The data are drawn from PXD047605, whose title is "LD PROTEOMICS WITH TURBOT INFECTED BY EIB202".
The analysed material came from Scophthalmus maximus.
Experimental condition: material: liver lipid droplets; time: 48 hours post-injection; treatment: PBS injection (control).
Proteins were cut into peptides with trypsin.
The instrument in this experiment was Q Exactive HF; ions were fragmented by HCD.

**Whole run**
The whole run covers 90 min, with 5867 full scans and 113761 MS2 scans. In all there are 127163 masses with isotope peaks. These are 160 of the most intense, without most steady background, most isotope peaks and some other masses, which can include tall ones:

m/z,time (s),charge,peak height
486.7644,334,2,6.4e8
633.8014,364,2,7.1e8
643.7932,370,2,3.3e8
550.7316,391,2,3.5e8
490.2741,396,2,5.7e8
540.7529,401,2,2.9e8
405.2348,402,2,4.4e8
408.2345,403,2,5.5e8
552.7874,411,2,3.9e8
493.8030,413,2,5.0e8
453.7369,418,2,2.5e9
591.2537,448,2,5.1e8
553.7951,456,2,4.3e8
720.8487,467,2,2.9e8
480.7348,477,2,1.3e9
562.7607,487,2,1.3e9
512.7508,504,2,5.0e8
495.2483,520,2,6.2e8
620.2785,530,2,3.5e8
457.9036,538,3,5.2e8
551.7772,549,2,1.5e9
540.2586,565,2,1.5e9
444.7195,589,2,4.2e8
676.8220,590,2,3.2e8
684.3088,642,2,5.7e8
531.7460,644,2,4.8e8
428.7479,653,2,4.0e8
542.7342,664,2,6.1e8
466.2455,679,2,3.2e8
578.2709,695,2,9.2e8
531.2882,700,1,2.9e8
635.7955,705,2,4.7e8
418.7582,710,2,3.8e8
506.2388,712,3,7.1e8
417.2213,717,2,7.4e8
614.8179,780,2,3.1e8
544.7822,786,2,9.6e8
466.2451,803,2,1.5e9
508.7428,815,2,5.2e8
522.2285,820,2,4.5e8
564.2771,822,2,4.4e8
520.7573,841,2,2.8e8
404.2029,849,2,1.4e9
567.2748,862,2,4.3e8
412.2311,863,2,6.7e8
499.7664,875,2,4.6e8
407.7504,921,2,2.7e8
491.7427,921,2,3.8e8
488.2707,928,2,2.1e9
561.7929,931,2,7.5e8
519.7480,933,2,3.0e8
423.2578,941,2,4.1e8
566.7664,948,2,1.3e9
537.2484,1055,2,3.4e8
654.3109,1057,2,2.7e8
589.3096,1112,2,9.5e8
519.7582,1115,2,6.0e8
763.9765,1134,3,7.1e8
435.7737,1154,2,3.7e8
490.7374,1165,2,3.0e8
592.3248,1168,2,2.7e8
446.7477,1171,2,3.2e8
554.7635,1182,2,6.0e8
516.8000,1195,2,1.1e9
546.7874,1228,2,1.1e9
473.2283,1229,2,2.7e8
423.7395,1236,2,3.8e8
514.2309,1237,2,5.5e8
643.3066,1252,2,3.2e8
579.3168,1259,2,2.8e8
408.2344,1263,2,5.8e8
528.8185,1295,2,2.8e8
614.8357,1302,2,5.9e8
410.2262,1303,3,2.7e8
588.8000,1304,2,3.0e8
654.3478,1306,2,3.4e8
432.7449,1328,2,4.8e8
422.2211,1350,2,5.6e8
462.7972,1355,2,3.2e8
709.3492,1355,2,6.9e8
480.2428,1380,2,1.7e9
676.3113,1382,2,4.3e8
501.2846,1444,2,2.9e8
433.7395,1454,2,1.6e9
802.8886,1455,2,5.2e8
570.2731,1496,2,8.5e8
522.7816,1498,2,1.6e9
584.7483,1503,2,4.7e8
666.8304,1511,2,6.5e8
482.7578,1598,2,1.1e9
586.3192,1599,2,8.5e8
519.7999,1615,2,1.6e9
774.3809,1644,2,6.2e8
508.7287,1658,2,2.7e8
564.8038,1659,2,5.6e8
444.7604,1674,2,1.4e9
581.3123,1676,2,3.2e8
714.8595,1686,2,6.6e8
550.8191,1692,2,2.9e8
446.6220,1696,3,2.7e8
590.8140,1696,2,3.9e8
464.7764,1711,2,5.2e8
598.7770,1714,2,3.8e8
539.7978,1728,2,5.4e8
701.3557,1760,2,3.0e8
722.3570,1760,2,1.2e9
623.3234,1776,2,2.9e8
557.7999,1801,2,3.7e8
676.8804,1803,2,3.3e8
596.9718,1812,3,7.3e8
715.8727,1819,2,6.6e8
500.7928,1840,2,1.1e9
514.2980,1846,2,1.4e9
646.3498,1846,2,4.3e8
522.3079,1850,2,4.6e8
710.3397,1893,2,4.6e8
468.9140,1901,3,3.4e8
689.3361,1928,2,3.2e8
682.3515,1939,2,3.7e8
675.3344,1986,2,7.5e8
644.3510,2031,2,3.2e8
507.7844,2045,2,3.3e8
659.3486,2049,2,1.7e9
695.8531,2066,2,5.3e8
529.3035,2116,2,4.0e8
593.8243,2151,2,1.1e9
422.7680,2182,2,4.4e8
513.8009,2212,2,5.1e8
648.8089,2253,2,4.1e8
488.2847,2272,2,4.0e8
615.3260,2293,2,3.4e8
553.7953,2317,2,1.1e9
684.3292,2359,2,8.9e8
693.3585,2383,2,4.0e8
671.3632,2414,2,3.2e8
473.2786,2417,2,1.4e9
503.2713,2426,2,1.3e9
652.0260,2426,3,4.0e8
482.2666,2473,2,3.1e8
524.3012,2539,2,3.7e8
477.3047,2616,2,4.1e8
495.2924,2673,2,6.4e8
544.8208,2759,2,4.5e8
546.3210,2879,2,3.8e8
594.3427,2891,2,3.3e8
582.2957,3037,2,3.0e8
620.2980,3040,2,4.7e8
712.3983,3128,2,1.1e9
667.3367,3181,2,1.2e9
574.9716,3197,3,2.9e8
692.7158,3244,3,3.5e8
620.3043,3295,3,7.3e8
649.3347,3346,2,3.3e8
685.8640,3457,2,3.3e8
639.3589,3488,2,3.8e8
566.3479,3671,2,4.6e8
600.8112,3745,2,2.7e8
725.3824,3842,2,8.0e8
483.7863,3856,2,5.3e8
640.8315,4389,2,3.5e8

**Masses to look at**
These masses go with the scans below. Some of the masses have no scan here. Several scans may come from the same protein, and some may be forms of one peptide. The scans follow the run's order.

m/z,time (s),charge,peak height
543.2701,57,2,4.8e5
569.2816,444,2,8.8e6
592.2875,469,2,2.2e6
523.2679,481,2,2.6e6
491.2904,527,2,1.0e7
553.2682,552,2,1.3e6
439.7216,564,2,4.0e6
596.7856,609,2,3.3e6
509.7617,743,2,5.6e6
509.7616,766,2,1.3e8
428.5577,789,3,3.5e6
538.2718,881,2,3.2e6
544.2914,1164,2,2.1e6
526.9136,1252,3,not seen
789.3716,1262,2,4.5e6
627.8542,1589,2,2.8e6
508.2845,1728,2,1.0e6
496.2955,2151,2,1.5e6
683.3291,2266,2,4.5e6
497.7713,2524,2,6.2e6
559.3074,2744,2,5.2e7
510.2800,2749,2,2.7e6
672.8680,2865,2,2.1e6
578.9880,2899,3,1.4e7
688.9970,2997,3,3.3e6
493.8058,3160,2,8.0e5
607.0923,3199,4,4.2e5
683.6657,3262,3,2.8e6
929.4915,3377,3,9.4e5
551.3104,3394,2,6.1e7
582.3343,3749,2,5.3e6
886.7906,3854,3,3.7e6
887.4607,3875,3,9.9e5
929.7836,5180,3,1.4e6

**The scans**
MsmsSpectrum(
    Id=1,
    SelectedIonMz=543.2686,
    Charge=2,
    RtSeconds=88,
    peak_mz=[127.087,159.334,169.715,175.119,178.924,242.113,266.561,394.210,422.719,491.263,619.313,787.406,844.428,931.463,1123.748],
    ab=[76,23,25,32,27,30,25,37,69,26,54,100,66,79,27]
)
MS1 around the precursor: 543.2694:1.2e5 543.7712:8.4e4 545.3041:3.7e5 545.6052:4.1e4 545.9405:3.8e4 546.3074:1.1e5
Interpretation: GPSETEGRPR
Estimated confidence: tentative
From: Elongation factor 1-delta-like (F2P81_000434, A0A6A4TW11), if the peptide is right
Peak assignments: 127.087: a2; 175.119: y1; 242.113: b3; 422.719: y7(2+); 844.428: y7; 931.463: y8

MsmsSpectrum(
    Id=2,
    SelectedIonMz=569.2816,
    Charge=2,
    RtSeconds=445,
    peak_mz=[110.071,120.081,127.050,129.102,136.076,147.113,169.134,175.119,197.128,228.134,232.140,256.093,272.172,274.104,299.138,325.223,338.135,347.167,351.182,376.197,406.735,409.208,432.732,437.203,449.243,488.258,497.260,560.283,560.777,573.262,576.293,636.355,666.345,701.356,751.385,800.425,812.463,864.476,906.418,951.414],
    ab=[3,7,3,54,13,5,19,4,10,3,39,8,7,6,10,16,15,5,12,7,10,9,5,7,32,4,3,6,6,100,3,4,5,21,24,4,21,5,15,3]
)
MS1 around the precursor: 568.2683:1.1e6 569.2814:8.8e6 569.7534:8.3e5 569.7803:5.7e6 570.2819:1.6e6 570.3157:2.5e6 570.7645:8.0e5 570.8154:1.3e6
Interpretation: [-17.0265]-QEPVKPEDGR
Estimated confidence: firm
From: a variant or close relative of Rho-related GTP-binding protein RhoC (SMAX5B_005174, A0A2U9BEQ0)
Peak assignments: 169.134: internal-PV-CO; 175.119: y1; 197.128: internal-PV; 232.140: y2; 325.223: internal-PVK; 338.135: b3; 347.167: y3; 351.182: y6(2+); 409.208: a4; 437.203: b4; 449.243: y8(2+); 573.262: y5; 666.345: internal-PVKPED; 701.356: y6; 800.425: y7; 906.418: b8

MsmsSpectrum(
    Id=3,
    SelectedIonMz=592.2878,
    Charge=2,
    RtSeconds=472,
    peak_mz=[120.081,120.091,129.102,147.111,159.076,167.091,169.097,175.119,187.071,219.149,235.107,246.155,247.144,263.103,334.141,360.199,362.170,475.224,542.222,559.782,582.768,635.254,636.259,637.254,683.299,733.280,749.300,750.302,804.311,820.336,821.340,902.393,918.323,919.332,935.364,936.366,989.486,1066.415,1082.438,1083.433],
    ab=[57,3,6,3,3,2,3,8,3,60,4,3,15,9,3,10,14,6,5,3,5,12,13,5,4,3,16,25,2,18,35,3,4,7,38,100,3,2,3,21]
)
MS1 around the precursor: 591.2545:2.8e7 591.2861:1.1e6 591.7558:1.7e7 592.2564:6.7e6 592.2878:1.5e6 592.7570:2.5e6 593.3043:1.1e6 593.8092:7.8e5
Interpretation: APIDGASDPANR
Estimated confidence: good
From: RRM domain-containing protein (grsf1, A0A8D3CKY0)
Peak assignments: 169.097: b2; 175.119: y1; 360.199: y3; 902.393: y9
Likely co-fragmented peptide: VFDANC[+57.0215]DNAR [z=2] - 246.155: y2; 247.144: b2; 362.170: b3; 475.224: y4; 635.254: y5; 749.300: y6; 820.336: y7; 935.364: y8; 1082.438: y9

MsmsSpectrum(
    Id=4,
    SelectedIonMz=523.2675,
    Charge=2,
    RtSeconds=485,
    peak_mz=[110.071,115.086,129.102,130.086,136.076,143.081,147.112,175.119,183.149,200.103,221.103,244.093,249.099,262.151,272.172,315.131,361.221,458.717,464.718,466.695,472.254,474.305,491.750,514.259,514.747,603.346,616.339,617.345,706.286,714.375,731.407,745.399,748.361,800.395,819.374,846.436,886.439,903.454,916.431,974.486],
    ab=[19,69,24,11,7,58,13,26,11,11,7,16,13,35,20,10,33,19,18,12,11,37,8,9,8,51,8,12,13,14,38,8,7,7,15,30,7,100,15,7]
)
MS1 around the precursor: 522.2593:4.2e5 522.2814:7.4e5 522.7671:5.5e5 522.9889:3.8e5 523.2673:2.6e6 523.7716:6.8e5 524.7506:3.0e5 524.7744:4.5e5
Interpretation: AAGDQELVSR
Estimated confidence: firm
From: Elongation factor 1-delta-like (F2P81_000434, A0A6A4TW11)
Peak assignments: 115.086: a2; 143.081: b2; 175.119: y1; 200.103: b3; 244.093: internal-DQ; 262.151: y2; 315.131: b4; 361.221: y3; 474.305: y4; 514.259: parent-H2O(2+); 603.346: y5; 714.375: y6-NH3; 731.407: y6; 846.436: y7; 903.454: y8; 974.486: y9

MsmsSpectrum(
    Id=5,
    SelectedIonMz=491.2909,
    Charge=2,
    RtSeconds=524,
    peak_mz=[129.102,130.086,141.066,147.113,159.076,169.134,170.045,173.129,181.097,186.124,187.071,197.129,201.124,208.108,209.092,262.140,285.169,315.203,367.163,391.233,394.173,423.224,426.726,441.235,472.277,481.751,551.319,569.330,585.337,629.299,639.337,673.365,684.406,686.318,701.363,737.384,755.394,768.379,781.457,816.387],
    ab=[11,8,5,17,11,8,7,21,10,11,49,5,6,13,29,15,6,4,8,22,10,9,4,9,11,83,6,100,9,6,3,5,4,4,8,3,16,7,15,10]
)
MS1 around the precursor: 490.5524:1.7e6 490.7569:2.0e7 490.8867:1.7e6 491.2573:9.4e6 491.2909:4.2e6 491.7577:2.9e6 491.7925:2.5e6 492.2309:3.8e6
Interpretation: TVPVQAAPAK
Estimated confidence: firm
From: Elongation factor 1-delta-like (F2P81_000434, A0A6A4TW11)
Peak assignments: 129.102: y1-H2O; 130.086: y1-NH3; 147.113: y1; 173.129: a2; 201.124: b2; 315.203: y3; 391.233: y8(2+); 585.337: y6; 684.406: y7; 781.457: y8

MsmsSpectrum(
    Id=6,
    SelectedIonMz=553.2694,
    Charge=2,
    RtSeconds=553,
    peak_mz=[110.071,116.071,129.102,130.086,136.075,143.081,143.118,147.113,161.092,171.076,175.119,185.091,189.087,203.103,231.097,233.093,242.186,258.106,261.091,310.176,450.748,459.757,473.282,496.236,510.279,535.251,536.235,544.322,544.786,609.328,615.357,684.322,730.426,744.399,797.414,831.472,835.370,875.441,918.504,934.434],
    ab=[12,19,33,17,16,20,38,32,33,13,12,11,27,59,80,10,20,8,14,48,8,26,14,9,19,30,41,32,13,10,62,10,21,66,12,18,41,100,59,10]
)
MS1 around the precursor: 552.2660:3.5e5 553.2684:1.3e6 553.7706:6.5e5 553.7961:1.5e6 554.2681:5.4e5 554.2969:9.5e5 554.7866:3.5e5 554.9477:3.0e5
Interpretation: TEMEAAQVAR
Estimated confidence: firm
From: alcohol dehydrogenase (NADP(+)) (tat, A0A8D3C3H7)
Peak assignments: 175.119: y1; 203.103: a2; 231.097: b2; 473.282: y4; 544.322: y5; 615.357: y6; 744.399: y7; 875.441: y8

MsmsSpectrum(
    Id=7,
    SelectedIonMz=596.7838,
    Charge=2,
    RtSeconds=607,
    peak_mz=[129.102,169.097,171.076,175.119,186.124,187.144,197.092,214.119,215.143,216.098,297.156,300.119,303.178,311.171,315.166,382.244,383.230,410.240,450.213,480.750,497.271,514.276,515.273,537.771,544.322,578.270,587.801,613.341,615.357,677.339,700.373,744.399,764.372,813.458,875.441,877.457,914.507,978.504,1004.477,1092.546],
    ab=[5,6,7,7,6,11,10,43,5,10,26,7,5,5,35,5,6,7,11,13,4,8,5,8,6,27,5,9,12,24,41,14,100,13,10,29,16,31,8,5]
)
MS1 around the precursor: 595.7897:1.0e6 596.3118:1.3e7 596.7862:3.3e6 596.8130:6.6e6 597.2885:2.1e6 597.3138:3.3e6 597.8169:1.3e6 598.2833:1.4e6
Against scan 6, the neutral mass is about 87.03 Da heavier. Recurring here: that scan's y1, y5, y6, y7 and y8.
Interpretation: STEMEAAQVAR
Estimated confidence: good
From: alcohol dehydrogenase (NADP(+)) (tat, A0A8D3C3H7)
Peak assignments: 171.076: b2-H2O; 175.119: y1; 300.119: b3-H2O; 544.322: y5; 615.357: y6; 744.399: y7; 875.441: y8; 1004.477: y9

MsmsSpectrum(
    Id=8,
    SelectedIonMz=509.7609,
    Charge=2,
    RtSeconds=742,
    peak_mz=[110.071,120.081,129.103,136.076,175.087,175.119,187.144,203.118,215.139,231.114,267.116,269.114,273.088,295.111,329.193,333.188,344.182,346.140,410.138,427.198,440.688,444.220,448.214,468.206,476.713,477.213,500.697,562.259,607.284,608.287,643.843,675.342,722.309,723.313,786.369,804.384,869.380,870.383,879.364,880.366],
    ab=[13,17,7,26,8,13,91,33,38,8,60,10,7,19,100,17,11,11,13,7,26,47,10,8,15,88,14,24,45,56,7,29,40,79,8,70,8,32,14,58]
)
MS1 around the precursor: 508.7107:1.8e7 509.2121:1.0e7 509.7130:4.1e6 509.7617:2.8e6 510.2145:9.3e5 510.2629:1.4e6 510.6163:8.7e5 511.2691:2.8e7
Interpretation: TLELNDGTR
Estimated confidence: firm
From: alcohol dehydrogenase (NADP(+)) (tat, A0A8D3C3H7)
Peak assignments: 175.119: y1; 187.144: a2; 215.139: b2; 333.188: y3; 344.182: b3; 448.214: y4; 562.259: y5; 675.342: y6; 786.369: y7-H2O; 804.384: y7

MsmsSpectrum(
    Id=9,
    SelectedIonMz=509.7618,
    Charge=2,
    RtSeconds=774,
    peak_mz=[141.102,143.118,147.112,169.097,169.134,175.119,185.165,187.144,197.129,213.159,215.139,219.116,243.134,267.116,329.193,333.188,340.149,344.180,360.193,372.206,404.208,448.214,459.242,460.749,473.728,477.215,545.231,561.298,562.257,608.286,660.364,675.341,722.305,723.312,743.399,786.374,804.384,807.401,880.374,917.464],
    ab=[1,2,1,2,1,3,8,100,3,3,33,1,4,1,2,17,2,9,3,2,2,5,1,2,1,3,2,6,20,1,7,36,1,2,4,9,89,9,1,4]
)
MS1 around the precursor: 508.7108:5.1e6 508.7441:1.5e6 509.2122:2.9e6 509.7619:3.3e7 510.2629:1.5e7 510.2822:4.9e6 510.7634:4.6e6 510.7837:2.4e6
The same precursor as scan 8. Shared peaks include scan 8's b2, b3, y1, y3, y4, y5, y6 and y7.
Interpretation: TLELNDGTR
Estimated confidence: firm
From: alcohol dehydrogenase (NADP(+)) (tat, A0A8D3C3H7)
Peak assignments: 175.119: y1; 187.144: a2; 197.129: b2-H2O; 215.139: b2; 243.134: internal-LE; 333.188: y3; 344.180: b3; 448.214: y4; 459.242: y8(2+); 545.231: y5-NH3; 562.257: y5; 675.341: y6; 786.374: y7-H2O; 804.384: y7; 917.464: y8
Likely co-fragmented peptide: VIM[+15.9949]VGSGGVGK [z=2] - 147.112: y1; 213.159: b2; 360.193: b3; 561.298: y7; 660.364: y8; 807.401: y9

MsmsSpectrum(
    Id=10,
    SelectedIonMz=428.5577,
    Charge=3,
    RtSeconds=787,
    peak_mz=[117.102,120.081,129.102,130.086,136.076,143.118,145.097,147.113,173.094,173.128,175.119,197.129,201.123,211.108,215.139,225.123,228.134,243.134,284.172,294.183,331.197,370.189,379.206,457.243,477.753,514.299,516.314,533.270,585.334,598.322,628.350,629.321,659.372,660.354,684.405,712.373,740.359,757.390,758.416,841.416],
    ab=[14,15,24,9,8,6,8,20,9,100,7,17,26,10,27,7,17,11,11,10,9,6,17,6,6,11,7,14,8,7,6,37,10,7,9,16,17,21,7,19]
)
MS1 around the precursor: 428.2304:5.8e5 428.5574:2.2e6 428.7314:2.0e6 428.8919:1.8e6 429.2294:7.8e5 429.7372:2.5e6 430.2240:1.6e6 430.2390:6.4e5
Interpretation: SLELENNSLHK
Estimated confidence: firm
From: Elongation factor 1-delta-like (F2P81_000434, A0A6A4TW11)
Peak assignments: 129.102: y1-H2O; 130.086: y1-NH3; 147.113: y1; 173.128: a2; 201.123: b2; 284.172: y2; 477.753: y8(2+); 533.270: y9-H2O(2+); 712.373: y6; 841.416: y7

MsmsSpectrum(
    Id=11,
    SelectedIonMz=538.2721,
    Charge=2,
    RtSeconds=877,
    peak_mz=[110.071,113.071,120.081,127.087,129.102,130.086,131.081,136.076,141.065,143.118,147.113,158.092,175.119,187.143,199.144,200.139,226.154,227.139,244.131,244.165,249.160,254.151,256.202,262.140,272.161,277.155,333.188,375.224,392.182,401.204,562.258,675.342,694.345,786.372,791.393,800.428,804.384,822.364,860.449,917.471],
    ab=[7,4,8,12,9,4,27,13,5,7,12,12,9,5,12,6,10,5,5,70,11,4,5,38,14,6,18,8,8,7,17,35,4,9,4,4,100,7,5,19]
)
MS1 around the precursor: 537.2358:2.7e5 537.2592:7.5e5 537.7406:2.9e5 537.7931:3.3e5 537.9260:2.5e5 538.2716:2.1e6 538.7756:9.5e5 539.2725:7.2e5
Relative to scan 9, the neutral mass is about 57.02 Da heavier. Shared peaks include that scan's y1, y3, y5, y6, y7 and y8. Shifted by that mass: that scan's b2 to 272.161, b3 to 401.204.
Interpretation: [+57.0215]-TLELNDGTR
Estimated confidence: fair
From: alcohol dehydrogenase (NADP(+)) (tat, A0A8D3C3H7), if the peptide is right
Peak assignments: 131.081: a1; 158.092: y1-NH3; 175.119: y1; 244.165: a2; 254.151: b2-H2O; 272.161: b2; 333.188: y3; 401.204: b3; 562.258: y5; 675.342: y6; 786.372: y7-H2O; 804.384: y7; 917.471: y8

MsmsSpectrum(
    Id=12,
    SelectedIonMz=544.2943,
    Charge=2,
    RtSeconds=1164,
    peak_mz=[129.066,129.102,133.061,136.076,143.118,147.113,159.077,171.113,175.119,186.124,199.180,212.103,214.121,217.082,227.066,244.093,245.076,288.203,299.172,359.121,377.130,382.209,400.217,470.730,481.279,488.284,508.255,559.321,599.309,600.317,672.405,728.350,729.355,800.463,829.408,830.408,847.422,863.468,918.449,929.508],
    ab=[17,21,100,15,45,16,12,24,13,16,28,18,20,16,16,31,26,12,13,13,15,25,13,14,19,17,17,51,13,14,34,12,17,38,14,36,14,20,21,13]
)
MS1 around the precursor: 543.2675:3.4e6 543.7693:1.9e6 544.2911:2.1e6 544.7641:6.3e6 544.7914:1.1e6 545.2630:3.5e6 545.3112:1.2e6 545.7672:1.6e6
Interpretation: ASEGAIAAIER
Estimated confidence: good
From: Large ribosomal subunit protein uL15m (MRPL15, A0A2U9CKG8)
Peak assignments: 159.077: b2; 175.119: y1; 400.217: y3-NH3; 488.284: y4; 559.321: y5; 672.405: y6; 800.463: y8; 929.508: y9

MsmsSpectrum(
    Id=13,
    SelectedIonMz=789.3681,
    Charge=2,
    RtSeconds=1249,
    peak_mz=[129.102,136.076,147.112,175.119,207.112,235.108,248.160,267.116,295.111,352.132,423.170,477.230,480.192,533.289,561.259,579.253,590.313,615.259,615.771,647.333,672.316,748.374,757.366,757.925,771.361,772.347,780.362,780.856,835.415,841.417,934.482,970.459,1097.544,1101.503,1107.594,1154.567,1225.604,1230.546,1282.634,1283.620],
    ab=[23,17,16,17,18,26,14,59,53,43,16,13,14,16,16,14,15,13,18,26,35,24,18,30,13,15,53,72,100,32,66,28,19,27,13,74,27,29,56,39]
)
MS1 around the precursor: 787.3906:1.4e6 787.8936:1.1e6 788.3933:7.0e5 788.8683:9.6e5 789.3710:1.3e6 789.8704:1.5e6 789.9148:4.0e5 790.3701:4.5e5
Interpretation: AYIEMEHESDVVR
Estimated confidence: good
From: RRM domain-containing protein (grsf1, A0A8D3CKY0)
Peak assignments: 136.076: Imm-Y; 175.119: y1; 207.112: a2; 235.108: b2; 477.230: b4; 615.771: y10(2+); 672.316: y11(2+); 780.362: parent-H2O(2+); 780.856: parent-NH3(2+); 841.417: y7; 970.459: y8; 1101.503: y9; 1230.546: y10
Likely co-fragmented peptide: M[+15.9949]FGAGYVSTGGPSTTK [z=2] - 147.112: y1; 248.160: y2; 295.111: b2; 352.132: b3; 423.170: b4; 480.192: b5; 533.289: y5; 590.313: y6; 647.333: y7; 835.415: y9; 934.482: y10; 1097.544: y11; 1154.567: y12; 1225.604: y13; 1282.634: y14

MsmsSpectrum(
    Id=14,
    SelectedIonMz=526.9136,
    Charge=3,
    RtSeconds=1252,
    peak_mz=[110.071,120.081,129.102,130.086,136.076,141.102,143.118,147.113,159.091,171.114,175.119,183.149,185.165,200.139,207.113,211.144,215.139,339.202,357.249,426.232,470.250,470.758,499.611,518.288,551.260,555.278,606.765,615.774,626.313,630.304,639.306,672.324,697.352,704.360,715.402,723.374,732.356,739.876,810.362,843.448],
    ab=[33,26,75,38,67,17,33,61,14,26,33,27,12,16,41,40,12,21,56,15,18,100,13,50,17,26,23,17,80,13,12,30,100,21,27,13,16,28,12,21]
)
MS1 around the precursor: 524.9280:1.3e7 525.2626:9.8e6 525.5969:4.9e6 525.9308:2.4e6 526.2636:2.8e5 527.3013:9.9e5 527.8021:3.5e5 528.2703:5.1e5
Interpretation: AYIEMEHESDVVR via the M+1 peak
Estimated confidence: fair
From: RRM domain-containing protein (grsf1, A0A8D3CKY0), if the peptide is right
Peak assignments: 110.071: Imm-H; 136.076: Imm-Y; 175.119: y1; 207.113: a2; 551.260: y9(2+); 606.765: y10-H2O(2+); 615.774: y10(2+); 672.324: y11(2+); 704.360: y6

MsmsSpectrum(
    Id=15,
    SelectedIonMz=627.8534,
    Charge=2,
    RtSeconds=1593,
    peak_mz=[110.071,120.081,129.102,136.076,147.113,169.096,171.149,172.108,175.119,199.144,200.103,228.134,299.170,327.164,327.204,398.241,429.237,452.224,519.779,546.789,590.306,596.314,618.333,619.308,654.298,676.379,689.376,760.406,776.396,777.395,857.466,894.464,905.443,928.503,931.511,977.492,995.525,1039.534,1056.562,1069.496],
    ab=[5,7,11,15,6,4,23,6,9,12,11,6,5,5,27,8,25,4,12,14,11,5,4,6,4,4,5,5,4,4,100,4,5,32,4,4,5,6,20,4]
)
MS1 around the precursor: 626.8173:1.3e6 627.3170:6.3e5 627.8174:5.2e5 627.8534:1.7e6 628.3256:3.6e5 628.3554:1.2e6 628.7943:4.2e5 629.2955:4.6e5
Interpretation: VVQAPAVC[+57.0215]GVVR
Estimated confidence: firm
From: RRM domain-containing protein (grsf1, A0A8D3CKY0)
Peak assignments: 169.096: internal-AP; 171.149: a2; 172.108: internal-QA-CO; 175.119: y1; 199.144: b2; 200.103: internal-QA; 228.134: internal-VQ; 299.170: internal-VQA; 327.204: b3; 398.241: b4; 429.237: y8(2+); 590.306: y5; 689.376: y6; 760.406: y7; 857.466: y8; 928.503: y9; 1039.534: y10-NH3; 1056.562: y10

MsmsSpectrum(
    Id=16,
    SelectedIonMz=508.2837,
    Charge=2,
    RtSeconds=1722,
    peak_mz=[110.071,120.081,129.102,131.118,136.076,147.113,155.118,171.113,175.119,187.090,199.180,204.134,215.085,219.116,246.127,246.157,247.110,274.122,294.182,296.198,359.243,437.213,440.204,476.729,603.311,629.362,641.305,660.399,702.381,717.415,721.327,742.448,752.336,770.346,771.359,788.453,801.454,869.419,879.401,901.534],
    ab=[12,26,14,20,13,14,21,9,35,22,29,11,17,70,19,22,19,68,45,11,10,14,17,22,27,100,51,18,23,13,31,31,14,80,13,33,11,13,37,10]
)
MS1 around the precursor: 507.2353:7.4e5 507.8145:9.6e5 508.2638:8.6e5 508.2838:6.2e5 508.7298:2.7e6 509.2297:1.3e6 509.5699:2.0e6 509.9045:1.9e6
Interpretation: LC[+57.0215]IPGGGITK
Estimated confidence: good
From: Proteasome assembly chaperone 2 (psmg2, A0A8D3A2D7)
Peak assignments: 129.102: y1-H2O; 147.113: y1; 246.127: a2; 274.122: b2; 629.362: y7; 742.448: y8
Likely co-fragmented peptide: M[+15.9949]VEGFFDR [z=2] - 175.119: y1; 247.110: b2; 437.213: y3; 641.305: y5; 770.346: y6; 869.419: y7

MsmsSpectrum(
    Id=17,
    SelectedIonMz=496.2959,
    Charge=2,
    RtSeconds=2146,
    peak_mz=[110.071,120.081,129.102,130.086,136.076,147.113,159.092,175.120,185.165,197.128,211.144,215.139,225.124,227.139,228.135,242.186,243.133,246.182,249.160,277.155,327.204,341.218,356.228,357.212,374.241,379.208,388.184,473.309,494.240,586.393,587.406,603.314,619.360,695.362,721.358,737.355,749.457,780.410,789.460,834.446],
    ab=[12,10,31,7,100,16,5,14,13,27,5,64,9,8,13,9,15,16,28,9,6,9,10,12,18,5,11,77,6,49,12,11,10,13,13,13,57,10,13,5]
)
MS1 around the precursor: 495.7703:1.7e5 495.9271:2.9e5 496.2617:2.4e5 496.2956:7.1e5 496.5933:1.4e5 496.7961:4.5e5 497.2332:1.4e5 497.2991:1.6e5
Interpretation: ELYIVQVK
Estimated confidence: firm
From: RRM domain-containing protein (grsf1, A0A8D3CKY0)
Peak assignments: 129.102: y1-H2O; 130.086: y1-NH3; 136.076: Imm-Y; 147.113: y1; 215.139: a2; 225.124: b2-H2O; 228.135: internal-VQ; 243.133: b2; 246.182: y2; 249.160: internal-LY-CO; 277.155: internal-LY; 327.204: internal-VQV; 341.218: internal-IVQ; 356.228: y3-H2O; 357.212: y3-NH3; 374.241: y3; 388.184: b3-H2O; 473.309: y4; 586.393: y5; 749.457: y6

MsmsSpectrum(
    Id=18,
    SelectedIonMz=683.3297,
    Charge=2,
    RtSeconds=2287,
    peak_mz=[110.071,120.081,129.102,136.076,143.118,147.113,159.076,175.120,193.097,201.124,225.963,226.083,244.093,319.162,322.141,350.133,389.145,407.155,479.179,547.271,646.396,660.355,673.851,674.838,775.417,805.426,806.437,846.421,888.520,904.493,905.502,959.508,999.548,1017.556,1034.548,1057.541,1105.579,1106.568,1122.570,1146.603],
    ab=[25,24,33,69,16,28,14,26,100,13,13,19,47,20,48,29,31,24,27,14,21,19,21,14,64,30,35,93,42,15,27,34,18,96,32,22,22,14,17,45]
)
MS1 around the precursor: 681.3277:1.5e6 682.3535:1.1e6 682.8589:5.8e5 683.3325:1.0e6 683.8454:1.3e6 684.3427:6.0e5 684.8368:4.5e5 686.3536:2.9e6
Interpretation: ENYIADIEVDGK
Estimated confidence: firm
From: Rho-related GTP-binding protein RhoC (SMAX5B_005174, A0A2U9BEQ0)
Peak assignments: 129.102: y1-H2O; 136.076: Imm-Y; 147.113: y1; 226.083: b2-H2O; 244.093: b2; 319.162: y3; 389.145: b3-H2O; 407.155: b3; 547.271: y5; 660.355: y6; 846.421: y8; 959.508: y9; 1122.570: y10

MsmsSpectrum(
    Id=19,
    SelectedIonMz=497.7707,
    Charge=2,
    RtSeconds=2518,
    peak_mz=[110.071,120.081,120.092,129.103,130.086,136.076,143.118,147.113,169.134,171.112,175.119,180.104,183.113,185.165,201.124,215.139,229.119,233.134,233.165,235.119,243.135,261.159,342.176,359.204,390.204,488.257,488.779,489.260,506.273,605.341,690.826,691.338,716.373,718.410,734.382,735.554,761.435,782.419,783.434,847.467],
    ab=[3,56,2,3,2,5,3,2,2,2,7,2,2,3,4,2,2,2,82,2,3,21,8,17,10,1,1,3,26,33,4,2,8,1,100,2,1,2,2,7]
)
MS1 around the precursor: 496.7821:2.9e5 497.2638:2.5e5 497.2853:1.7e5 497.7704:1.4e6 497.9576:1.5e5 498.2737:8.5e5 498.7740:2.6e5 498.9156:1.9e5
Interpretation: FIEVFPSR
Estimated confidence: firm
From: RRM domain-containing protein (grsf1, A0A8D3CKY0)
Peak assignments: 120.081: Imm-F; 175.119: y1; 201.124: internal-EV-CO; 215.139: internal-IE-CO; 229.119: internal-EV; 233.165: a2; 243.135: internal-IE; 261.159: b2; 342.176: y3-NH3; 359.204: y3; 390.204: b3; 488.257: y4-H2O; 489.260: parent-NH3(2+); 506.273: y4; 605.341: y5; 716.373: y6-H2O; 734.382: y6; 847.467: y7

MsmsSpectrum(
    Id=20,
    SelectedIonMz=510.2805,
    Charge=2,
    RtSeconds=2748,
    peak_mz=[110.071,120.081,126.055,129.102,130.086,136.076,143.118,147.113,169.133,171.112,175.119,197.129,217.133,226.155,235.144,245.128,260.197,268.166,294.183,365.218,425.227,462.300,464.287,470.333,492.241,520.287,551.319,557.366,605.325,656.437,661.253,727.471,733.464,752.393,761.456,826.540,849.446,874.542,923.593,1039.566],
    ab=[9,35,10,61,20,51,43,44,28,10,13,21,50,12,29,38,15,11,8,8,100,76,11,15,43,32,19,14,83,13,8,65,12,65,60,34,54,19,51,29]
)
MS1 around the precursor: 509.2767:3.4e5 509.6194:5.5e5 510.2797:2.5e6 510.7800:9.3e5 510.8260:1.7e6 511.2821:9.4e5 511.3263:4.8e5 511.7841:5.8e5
Interpretation: GLPFLSTER
Estimated confidence: firm
From: RRM domain-containing protein (grsf1, A0A8D3CKY0)
Peak assignments: 120.081: Imm-F; 143.118: a2; 171.112: b2; 175.119: y1; 268.166: b3; 425.227: y7(2+); 492.241: y4; 605.325: y5; 752.393: y6; 849.446: y7

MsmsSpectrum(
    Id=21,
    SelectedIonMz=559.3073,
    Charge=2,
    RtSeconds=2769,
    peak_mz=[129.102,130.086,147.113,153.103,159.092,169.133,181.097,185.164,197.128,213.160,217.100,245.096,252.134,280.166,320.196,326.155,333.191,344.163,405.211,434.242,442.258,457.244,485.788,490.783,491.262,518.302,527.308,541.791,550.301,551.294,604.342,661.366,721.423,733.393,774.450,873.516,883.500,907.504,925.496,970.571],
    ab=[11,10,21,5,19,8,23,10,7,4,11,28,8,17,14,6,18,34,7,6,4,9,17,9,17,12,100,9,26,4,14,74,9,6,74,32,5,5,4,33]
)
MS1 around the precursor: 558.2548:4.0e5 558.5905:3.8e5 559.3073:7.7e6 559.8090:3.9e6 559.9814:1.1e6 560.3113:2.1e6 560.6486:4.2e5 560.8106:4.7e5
Interpretation: M[+15.9949]PVLGLGTWK
Estimated confidence: firm
From: alcohol dehydrogenase (NADP(+)) (tat, A0A8D3C3H7)
Peak assignments: 129.102: y1-H2O; 130.086: y1-NH3; 147.113: y1; 159.092: Imm-W; 169.133: internal-PV-CO; 181.097: b2-CH4SO; 185.164: internal-VL-CO; 197.128: internal-PV; 213.160: internal-VL; 217.100: a2; 245.096: b2; 280.166: b3-CH4SO; 326.155: b3-H2O; 333.191: y2; 344.163: b3; 434.242: y3; 457.244: b4; 485.788: y9(2+); 491.262: y4; 527.308: parent-CH4SO(2+); 550.301: parent-H2O(2+); 604.342: y5; 661.366: y6; 721.423: b8-CH4SO; 774.450: y7; 873.516: y8; 907.504: b9-CH4SO; 970.571: y9

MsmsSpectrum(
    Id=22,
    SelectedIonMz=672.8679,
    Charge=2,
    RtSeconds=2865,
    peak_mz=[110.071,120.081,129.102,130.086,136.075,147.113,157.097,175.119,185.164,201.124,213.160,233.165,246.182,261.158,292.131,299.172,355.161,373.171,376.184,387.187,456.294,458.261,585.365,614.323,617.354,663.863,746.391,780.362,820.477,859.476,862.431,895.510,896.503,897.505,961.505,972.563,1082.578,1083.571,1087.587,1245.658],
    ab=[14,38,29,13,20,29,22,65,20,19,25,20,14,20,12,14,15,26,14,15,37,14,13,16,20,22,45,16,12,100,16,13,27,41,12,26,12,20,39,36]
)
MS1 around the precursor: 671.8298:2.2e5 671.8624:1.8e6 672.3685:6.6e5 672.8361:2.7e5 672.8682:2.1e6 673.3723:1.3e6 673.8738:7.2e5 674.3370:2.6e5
Interpretation: VGTDILEEEIVK
Estimated confidence: firm
From: Elongation factor 1-delta-like (F2P81_000434, A0A6A4TW11)
Peak assignments: 129.102: a2; 130.086: y1-NH3; 147.113: y1; 157.097: b2; 185.164: internal-IV-CO; 213.160: internal-IV; 246.182: y2; 355.161: b4-H2O; 373.171: b4; 387.187: internal-GTDI; 614.323: y11-H2O(2+); 617.354: y5; 663.863: parent-H2O(2+); 746.391: y6; 859.476: y7; 972.563: y8; 1087.587: y9; 1245.658: y11

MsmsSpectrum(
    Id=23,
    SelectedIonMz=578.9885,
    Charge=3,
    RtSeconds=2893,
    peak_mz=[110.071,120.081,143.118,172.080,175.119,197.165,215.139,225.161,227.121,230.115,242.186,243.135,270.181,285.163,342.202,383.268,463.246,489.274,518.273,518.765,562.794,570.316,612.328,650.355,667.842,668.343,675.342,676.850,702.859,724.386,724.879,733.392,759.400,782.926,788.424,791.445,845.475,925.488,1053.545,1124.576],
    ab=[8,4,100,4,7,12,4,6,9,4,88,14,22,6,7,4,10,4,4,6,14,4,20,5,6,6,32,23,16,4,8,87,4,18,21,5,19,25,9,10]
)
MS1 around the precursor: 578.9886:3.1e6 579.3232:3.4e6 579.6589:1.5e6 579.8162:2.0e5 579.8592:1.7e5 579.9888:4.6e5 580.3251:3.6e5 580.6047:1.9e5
Interpretation: unknown

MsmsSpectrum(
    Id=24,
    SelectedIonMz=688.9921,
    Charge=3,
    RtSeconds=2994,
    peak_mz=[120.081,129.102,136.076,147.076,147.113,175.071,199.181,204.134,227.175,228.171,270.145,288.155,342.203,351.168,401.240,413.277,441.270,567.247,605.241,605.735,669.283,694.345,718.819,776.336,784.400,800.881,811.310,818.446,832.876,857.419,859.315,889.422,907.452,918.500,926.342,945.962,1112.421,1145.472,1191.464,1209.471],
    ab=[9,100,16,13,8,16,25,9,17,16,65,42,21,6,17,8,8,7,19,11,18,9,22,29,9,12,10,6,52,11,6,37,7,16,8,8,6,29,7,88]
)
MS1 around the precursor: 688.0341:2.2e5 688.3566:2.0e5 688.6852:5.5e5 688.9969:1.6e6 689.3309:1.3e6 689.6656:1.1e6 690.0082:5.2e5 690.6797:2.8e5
Interpretation: SSILLDVKPWDDETDM[+15.9949]GK
Estimated confidence: good
From: Elongation factor 1-delta-like (F2P81_000434, A0A6A4TW11)
Peak assignments: 129.102: y1-H2O; 147.076: a2; 147.113: y1; 175.071: b2; 199.181: internal-IL-CO; 204.134: y2; 227.175: internal-IL; 228.171: internal-VK; 270.145: b3-H2O; 288.155: b3; 342.203: internal-LLD; 351.168: y3; 401.240: b4; 441.270: internal-LLDV; 567.247: y5; 605.241: y10(2+); 669.283: y11(2+); 718.819: y12(2+); 776.336: y13(2+); 800.881: y14-CH4SO(2+); 811.310: y7; 832.876: y14(2+); 857.419: y15-CH4SO(2+); 889.422: y15(2+); 926.342: y8; 945.962: y16(2+); 1112.421: y9; 1145.472: y10-CH4SO; 1191.464: y10-H2O; 1209.471: y10

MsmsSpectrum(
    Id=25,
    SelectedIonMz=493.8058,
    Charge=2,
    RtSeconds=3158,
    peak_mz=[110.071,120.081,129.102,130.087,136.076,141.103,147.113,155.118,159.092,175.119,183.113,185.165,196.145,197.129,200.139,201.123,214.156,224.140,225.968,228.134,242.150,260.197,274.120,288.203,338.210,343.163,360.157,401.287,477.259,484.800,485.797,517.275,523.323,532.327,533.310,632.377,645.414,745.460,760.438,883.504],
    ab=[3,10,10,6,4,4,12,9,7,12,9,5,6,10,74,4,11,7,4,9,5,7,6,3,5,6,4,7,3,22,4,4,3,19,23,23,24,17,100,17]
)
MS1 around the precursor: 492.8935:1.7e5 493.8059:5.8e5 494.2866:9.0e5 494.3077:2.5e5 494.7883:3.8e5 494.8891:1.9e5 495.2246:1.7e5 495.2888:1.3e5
Interpretation: QLIVSWIK
Estimated confidence: firm
From: Proteasome assembly chaperone 2 (psmg2, A0A8D3A2D7)
Peak assignments: 129.102: y1-H2O; 130.087: y1-NH3; 147.113: y1; 159.092: Imm-W; 214.156: a2; 224.140: b2-H2O; 242.150: b2; 260.197: y2; 338.210: b3-NH3; 484.800: parent-H2O(2+); 523.323: b5-H2O; 533.310: y4; 632.377: y5; 745.460: y6
Likely co-fragmented peptide: NIDIMIIR [z=2] - 175.119: y1; 228.134: b2; 288.203: y2; 343.163: b3; 401.287: y3; 532.327: y4; 645.414: y5; 760.438: y6

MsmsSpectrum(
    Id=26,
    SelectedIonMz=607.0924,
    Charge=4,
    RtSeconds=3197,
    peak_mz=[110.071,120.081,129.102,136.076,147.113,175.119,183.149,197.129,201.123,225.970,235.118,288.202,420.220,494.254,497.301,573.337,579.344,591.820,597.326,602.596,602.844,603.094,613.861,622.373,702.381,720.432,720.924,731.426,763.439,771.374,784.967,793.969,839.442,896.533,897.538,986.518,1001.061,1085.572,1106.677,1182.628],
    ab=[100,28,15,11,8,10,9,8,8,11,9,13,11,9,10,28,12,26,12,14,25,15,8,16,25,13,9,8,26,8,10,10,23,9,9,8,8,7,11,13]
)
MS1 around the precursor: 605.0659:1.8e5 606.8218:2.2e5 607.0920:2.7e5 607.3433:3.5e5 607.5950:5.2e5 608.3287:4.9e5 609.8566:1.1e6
Interpretation: HPILRPGYVPIPVFHEGVELR
Estimated confidence: firm
From: Putative BAG family molecular chaperone regulator 3 (F2P81_019981, A0A2U9CCN1)
Peak assignments: 110.071: Imm-H; 120.081: Imm-F; 136.076: Imm-Y; 175.119: y1; 197.129: internal-VP; 235.118: b2; 288.202: y2; 420.220: y7(2+); 573.337: y5; 591.820: y10(2+); 602.596: parent-H2O(4+); 602.844: parent-NH3(4+); 603.094: parent-NH3(4+) iso1; 613.861: b11-NH3(2+); 622.373: b11(2+); 702.381: y6; 720.432: b13(2+); 763.439: y20(3+); 784.967: b14-H2O(2+); 793.969: b14(2+); 839.442: y7; 986.518: y8; 1085.572: y9; 1182.628: y10

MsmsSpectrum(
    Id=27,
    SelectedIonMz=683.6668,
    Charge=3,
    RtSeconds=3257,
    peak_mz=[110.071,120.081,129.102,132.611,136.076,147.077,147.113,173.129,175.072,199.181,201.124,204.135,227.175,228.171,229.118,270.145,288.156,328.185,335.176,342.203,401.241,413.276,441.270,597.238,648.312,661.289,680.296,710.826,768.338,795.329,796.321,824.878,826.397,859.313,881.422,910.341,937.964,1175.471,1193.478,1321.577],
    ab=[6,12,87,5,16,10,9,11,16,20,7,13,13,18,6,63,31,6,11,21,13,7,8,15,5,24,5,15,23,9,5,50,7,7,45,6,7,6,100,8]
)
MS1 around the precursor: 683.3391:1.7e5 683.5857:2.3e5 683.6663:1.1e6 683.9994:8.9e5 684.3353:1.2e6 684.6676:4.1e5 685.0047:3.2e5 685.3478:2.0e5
Compared with scan 24, this peptide measures about 15.98 Da lighter. Shared peaks include scan 24's b2, b3, b4, y1 and y2. Shifted by that mass, divided by the ion's charge: that scan's y10 to 1193.478, y11(2+) to 661.289, y12(2+) to 710.826, y13(2+) to 768.338, y14(2+) to 824.878.
Interpretation: SSILLDVKPWDDETDMGK
Estimated confidence: firm
From: Elongation factor 1-delta-like (F2P81_000434, A0A6A4TW11)
Peak assignments: 129.102: y1-H2O; 147.077: a2; 147.113: y1; 173.129: internal-SI-CO; 175.072: b2; 199.181: internal-IL-CO; 201.124: internal-SI; 204.135: y2; 227.175: internal-IL; 228.171: internal-VK; 229.118: internal-LD; 270.145: b3-H2O; 288.156: b3; 328.185: internal-LDV; 335.176: y3; 342.203: internal-LLD; 401.241: b4; 441.270: internal-LLDV; 597.238: y10(2+); 661.289: y11(2+); 680.296: y6; 710.826: y12(2+); 768.338: y13(2+); 824.878: y14(2+); 881.422: y15(2+); 910.341: y8; 937.964: y16(2+); 1175.471: y10-H2O; 1193.478: y10; 1321.577: y11

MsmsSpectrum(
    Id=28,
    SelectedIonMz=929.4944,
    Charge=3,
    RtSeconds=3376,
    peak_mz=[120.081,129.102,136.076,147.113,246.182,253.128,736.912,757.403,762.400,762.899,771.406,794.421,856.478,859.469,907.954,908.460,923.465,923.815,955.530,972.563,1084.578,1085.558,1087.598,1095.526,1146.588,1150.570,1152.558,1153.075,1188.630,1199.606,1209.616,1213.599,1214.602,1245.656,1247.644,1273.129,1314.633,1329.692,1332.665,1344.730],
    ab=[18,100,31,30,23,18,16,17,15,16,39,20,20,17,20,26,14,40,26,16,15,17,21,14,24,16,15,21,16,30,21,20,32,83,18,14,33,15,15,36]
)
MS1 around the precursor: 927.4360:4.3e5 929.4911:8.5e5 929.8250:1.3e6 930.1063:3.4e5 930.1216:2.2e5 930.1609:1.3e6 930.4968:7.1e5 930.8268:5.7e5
Relative to scan 22, the neutral mass is about 1441.74 Da heavier. The peaks in common include scan 22's y1, y2, y7, y8, y9 and y11.
Interpretation: KLQINC[+57.0215]VVEDDKVGTDILEEEIVK
Estimated confidence: good
From: Elongation factor 1-delta-like (F2P81_000434, A0A6A4TW11)
Peak assignments: 129.102: y1-H2O; 147.113: y1; 246.182: y2; 736.912: y13(2+); 757.403: b6; 762.400: b13-H2O(2+); 762.899: b13-NH3(2+); 771.406: b13(2+); 794.421: y14(2+); 856.478: b7; 859.469: y7; 907.954: b16(2+); 908.460: b16(2+) iso1; 923.815: parent-NH3(3+); 955.530: b8; 972.563: y8; 1084.578: b9; 1085.558: b19(2+); 1087.598: y9; 1095.526: y19(2+); 1152.558: y20(2+); 1188.630: y10; 1199.606: b10; 1214.602: b21(2+); 1245.656: y11; 1273.129: y22(2+); 1314.633: b11; 1329.692: y23(2+); 1344.730: y12

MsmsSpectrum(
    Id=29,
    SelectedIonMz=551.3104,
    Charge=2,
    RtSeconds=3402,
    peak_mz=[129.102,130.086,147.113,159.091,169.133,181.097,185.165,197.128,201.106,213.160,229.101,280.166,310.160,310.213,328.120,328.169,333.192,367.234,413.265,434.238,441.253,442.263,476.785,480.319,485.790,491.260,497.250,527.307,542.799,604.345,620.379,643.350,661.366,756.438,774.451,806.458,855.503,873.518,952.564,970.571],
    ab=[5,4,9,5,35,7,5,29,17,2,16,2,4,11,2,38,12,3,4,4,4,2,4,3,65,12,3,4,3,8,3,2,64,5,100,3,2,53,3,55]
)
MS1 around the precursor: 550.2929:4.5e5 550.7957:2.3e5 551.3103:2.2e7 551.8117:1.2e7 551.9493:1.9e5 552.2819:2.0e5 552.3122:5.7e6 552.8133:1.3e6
Against scan 21, this peptide measures about 15.99 Da lighter. Shared peaks include that scan's y3, y4, y5, y6, y7, y8, y9 and y9(2+). Moved by the same mass: scan 21's b2 to 229.101, b3 to 328.169, b4 to 441.253.
Interpretation: MPVLGLGTWK
Estimated confidence: firm
From: alcohol dehydrogenase (NADP(+)) (tat, A0A8D3C3H7)
Peak assignments: 129.102: y1-H2O; 130.086: y1-NH3; 147.113: y1; 159.091: Imm-W; 169.133: internal-PV-CO; 185.165: internal-VL-CO; 197.128: internal-PV; 201.106: a2; 213.160: internal-VL; 229.101: b2; 310.160: b3-H2O; 310.213: internal-PVL; 328.169: b3; 333.192: y2; 367.234: internal-PVLG; 434.238: y3; 441.253: b4; 476.785: y9-H2O(2+); 480.319: internal-PVLGL; 485.790: y9(2+); 491.260: y4; 542.799: parent-NH3(2+); 604.345: y5; 643.350: y6-H2O; 661.366: y6; 756.438: y7-H2O; 774.451: y7; 855.503: y8-H2O; 873.518: y8; 952.564: y9-H2O; 970.571: y9

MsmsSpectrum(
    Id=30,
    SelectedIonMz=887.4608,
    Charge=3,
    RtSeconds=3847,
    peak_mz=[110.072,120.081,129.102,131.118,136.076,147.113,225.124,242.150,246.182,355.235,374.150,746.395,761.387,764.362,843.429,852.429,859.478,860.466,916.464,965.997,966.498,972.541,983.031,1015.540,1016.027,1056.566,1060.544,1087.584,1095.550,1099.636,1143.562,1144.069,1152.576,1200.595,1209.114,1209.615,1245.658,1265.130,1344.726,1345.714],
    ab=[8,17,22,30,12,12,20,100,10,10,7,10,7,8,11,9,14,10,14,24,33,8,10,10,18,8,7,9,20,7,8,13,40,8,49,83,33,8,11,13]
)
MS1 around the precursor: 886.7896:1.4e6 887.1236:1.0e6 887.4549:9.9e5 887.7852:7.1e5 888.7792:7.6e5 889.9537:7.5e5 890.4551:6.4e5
Interpretation: LQINC[+57.0215]VVEDDKVGTDILEEEIVK via the M+2 peak
Estimated confidence: firm
From: Elongation factor 1-delta-like (F2P81_000434, A0A6A4TW11)
Peak assignments: 129.102: y1-H2O; 147.113: y1; 225.124: b2-NH3; 242.150: b2; 246.182: y2; 355.235: b3; 374.150: internal-NC[+57.0215]V; 746.395: y6; 843.429: y15-NH3(2+); 859.478: y7; 916.464: y16(2+); 965.997: y17(2+); 966.498: y17(2+) iso1; 1015.540: y18(2+); 1087.584: y9; 1095.550: y19(2+); 1143.562: y20-H2O(2+); 1144.069: y20-NH3(2+); 1152.576: y20(2+); 1200.595: y21-NH3(2+); 1209.114: y21(2+); 1209.615: y21(2+) iso1; 1245.658: y11; 1344.726: y12

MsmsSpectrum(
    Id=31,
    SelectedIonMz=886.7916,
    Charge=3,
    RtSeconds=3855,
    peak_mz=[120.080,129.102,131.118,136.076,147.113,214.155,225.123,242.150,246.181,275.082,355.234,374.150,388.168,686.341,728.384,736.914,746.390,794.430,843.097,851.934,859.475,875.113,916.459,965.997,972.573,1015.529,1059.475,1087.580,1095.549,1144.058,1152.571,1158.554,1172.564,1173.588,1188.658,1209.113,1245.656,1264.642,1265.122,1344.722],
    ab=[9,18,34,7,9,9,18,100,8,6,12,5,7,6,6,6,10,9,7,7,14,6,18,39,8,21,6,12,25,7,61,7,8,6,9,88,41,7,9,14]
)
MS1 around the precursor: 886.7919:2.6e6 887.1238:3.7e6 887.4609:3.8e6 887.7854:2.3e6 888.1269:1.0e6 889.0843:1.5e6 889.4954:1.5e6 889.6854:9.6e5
Compared with scan 28, this peptide measures about 128.11 Da lighter. Shared peaks include scan 28's y8, y9, y11, y12, y13(2+), y14(2+), y19(2+) and y20(2+). Moved by the same mass: scan 28's b7 to 728.384 (b6 here).
Interpretation: LQINC[+57.0215]VVEDDKVGTDILEEEIVK
Estimated confidence: firm
From: Elongation factor 1-delta-like (F2P81_000434, A0A6A4TW11)
Peak assignments: 129.102: y1-H2O; 147.113: y1; 214.155: a2; 225.123: b2-NH3; 242.150: b2; 246.181: y2; 275.082: internal-NC[+57.0215]; 355.234: b3; 374.150: internal-NC[+57.0215]V; 388.168: internal-INC[+57.0215]; 728.384: b6; 736.914: y13(2+); 746.390: y6; 794.430: y14(2+); 851.934: y15(2+); 859.475: y7; 916.459: y16(2+); 965.997: y17(2+); 972.573: y8; 1015.529: y18(2+); 1087.580: y9; 1095.549: y19(2+); 1144.058: y20-NH3(2+); 1152.571: y20(2+); 1188.658: y10; 1209.113: y21(2+); 1245.656: y11; 1264.642: y22-NH3(2+); 1344.722: y12

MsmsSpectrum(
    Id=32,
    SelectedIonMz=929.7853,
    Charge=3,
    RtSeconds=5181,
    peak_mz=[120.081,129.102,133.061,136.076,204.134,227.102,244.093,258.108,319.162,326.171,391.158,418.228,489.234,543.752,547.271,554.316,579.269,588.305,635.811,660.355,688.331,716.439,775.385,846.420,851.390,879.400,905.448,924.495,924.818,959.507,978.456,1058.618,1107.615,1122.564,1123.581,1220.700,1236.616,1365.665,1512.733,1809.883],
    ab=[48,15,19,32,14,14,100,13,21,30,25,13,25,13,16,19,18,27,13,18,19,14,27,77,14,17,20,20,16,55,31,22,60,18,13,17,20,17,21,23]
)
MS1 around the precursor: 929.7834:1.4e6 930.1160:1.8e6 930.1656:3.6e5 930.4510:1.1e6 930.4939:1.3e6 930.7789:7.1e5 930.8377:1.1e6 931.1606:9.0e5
Compared with scan 18, this peptide measures about 1421.69 Da heavier. Shared peaks include that scan's y3, y5, y6, y8, y9 and y10.
Interpretation: DQFPEVYVPTVFENYIADIEVDGK
Estimated confidence: firm
From: Rho-related GTP-binding protein RhoC (SMAX5B_005174, A0A2U9BEQ0)
Peak assignments: 120.081: Imm-F; 129.102: y1-H2O; 136.076: Imm-Y; 204.134: y2; 227.102: internal-PE; 244.093: b2; 319.162: y3; 326.171: internal-PEV; 391.158: b3; 418.228: y4; 489.234: internal-PEVY; 547.271: y5; 588.305: internal-PEVYV; 660.355: y6; 688.331: internal-PTVFEN; 775.385: y7; 846.420: y8; 851.390: a7; 879.400: b7; 905.448: y16(2+); 959.507: y9; 978.456: b8; 1122.564: y10; 1236.616: y11; 1365.665: y12; 1512.733: y13; 1809.883: y16

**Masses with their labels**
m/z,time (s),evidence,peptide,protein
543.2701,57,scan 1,GPSETEGRPR (only a guess),"Elongation factor 1-delta-like (A0A6A4TW11), if the peptide is right"
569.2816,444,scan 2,[-17.0265]-QEPVKPEDGR,a variant or close relative of Rho-related GTP-binding protein RhoC (A0A2U9BEQ0)
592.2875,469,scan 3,APIDGASDPANR,grsf1
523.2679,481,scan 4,AAGDQELVSR,Elongation factor 1-delta-like (A0A6A4TW11)
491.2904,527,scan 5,TVPVQAAPAK,Elongation factor 1-delta-like (A0A6A4TW11)
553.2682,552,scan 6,TEMEAAQVAR,tat
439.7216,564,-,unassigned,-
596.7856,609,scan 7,STEMEAAQVAR,tat
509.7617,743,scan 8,TLELNDGTR,tat
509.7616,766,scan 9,TLELNDGTR,tat
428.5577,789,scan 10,SLELENNSLHK,Elongation factor 1-delta-like (A0A6A4TW11)
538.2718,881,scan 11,[+57.0215]-TLELNDGTR (uncertain),"tat, if the peptide is right"
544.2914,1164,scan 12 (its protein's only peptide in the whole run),ASEGAIAAIER,MRPL15 (rests on one peptide)
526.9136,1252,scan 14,AYIEMEHESDVVR via the M+1 peak (uncertain),"grsf1, if the peptide is right"
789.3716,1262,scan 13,AYIEMEHESDVVR,grsf1
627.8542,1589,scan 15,VVQAPAVC[+57.0215]GVVR,grsf1
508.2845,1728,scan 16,LC[+57.0215]IPGGGITK,psmg2
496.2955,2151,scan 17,ELYIVQVK,grsf1
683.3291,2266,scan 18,ENYIADIEVDGK,Rho-related GTP-binding protein RhoC (A0A2U9BEQ0)
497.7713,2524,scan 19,FIEVFPSR,grsf1
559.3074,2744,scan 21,M[+15.9949]PVLGLGTWK,tat
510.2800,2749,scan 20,GLPFLSTER,grsf1
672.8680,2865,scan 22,VGTDILEEEIVK,Elongation factor 1-delta-like (A0A6A4TW11)
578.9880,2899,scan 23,unassigned,-
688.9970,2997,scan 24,SSILLDVKPWDDETDM[+15.9949]GK,Elongation factor 1-delta-like (A0A6A4TW11)
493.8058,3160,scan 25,QLIVSWIK,psmg2
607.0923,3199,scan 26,HPILRPGYVPIPVFHEGVELR,Putative BAG family molecular chaperone regulator 3 (A0A2U9CCN1)
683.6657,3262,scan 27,SSILLDVKPWDDETDMGK,Elongation factor 1-delta-like (A0A6A4TW11)
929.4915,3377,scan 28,KLQINC[+57.0215]VVEDDKVGTDILEEEIVK,Elongation factor 1-delta-like (A0A6A4TW11)
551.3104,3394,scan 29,MPVLGLGTWK,tat
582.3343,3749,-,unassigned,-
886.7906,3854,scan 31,LQINC[+57.0215]VVEDDKVGTDILEEEIVK,Elongation factor 1-delta-like (A0A6A4TW11)
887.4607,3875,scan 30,LQINC[+57.0215]VVEDDKVGTDILEEEIVK via the M+2 peak,Elongation factor 1-delta-like (A0A6A4TW11)
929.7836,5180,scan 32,DQFPEVYVPTVFENYIADIEVDGK,Rho-related GTP-binding protein RhoC (A0A2U9BEQ0)

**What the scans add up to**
- Scans 2, 18 and 32: 3 peptides of Rho-related GTP-binding protein RhoC (SMAX5B_005174, A0A2U9BEQ0) or of its close relatives.
- Scans 3, 13, 15, 17, 19 and 20: 6 peptides of RRM domain-containing protein (grsf1, A0A8D3CKY0). These scans cover residues 165-172, 213-225, 256-267, 270-278, 333-340 and 352-363 of its 466 residues. Scan 14 may belong here too.
- Scans 4, 5, 10, 22, 24, 27, 28, 30 and 31: 7 peptides of Elongation factor 1-delta-like (F2P81_000434, A0A6A4TW11). These scans cover residues 289-298, 301-311, 344-353, 403-420 and 449-472 of its 488 residues. Scan 1 may belong here too.
- Scans 6, 7, 8, 9, 21 and 29: 4 peptides of alcohol dehydrogenase (NADP(+)) (tat, A0A8D3C3H7). These scans cover residues 3-32 of its 328 residues. Scan 11 may belong here too.
- Scans 16 and 25: 2 peptides of Proteasome assembly chaperone 2 (psmg2, A0A8D3A2D7). These scans cover residues 104-111 and 181-190 of its 262 residues.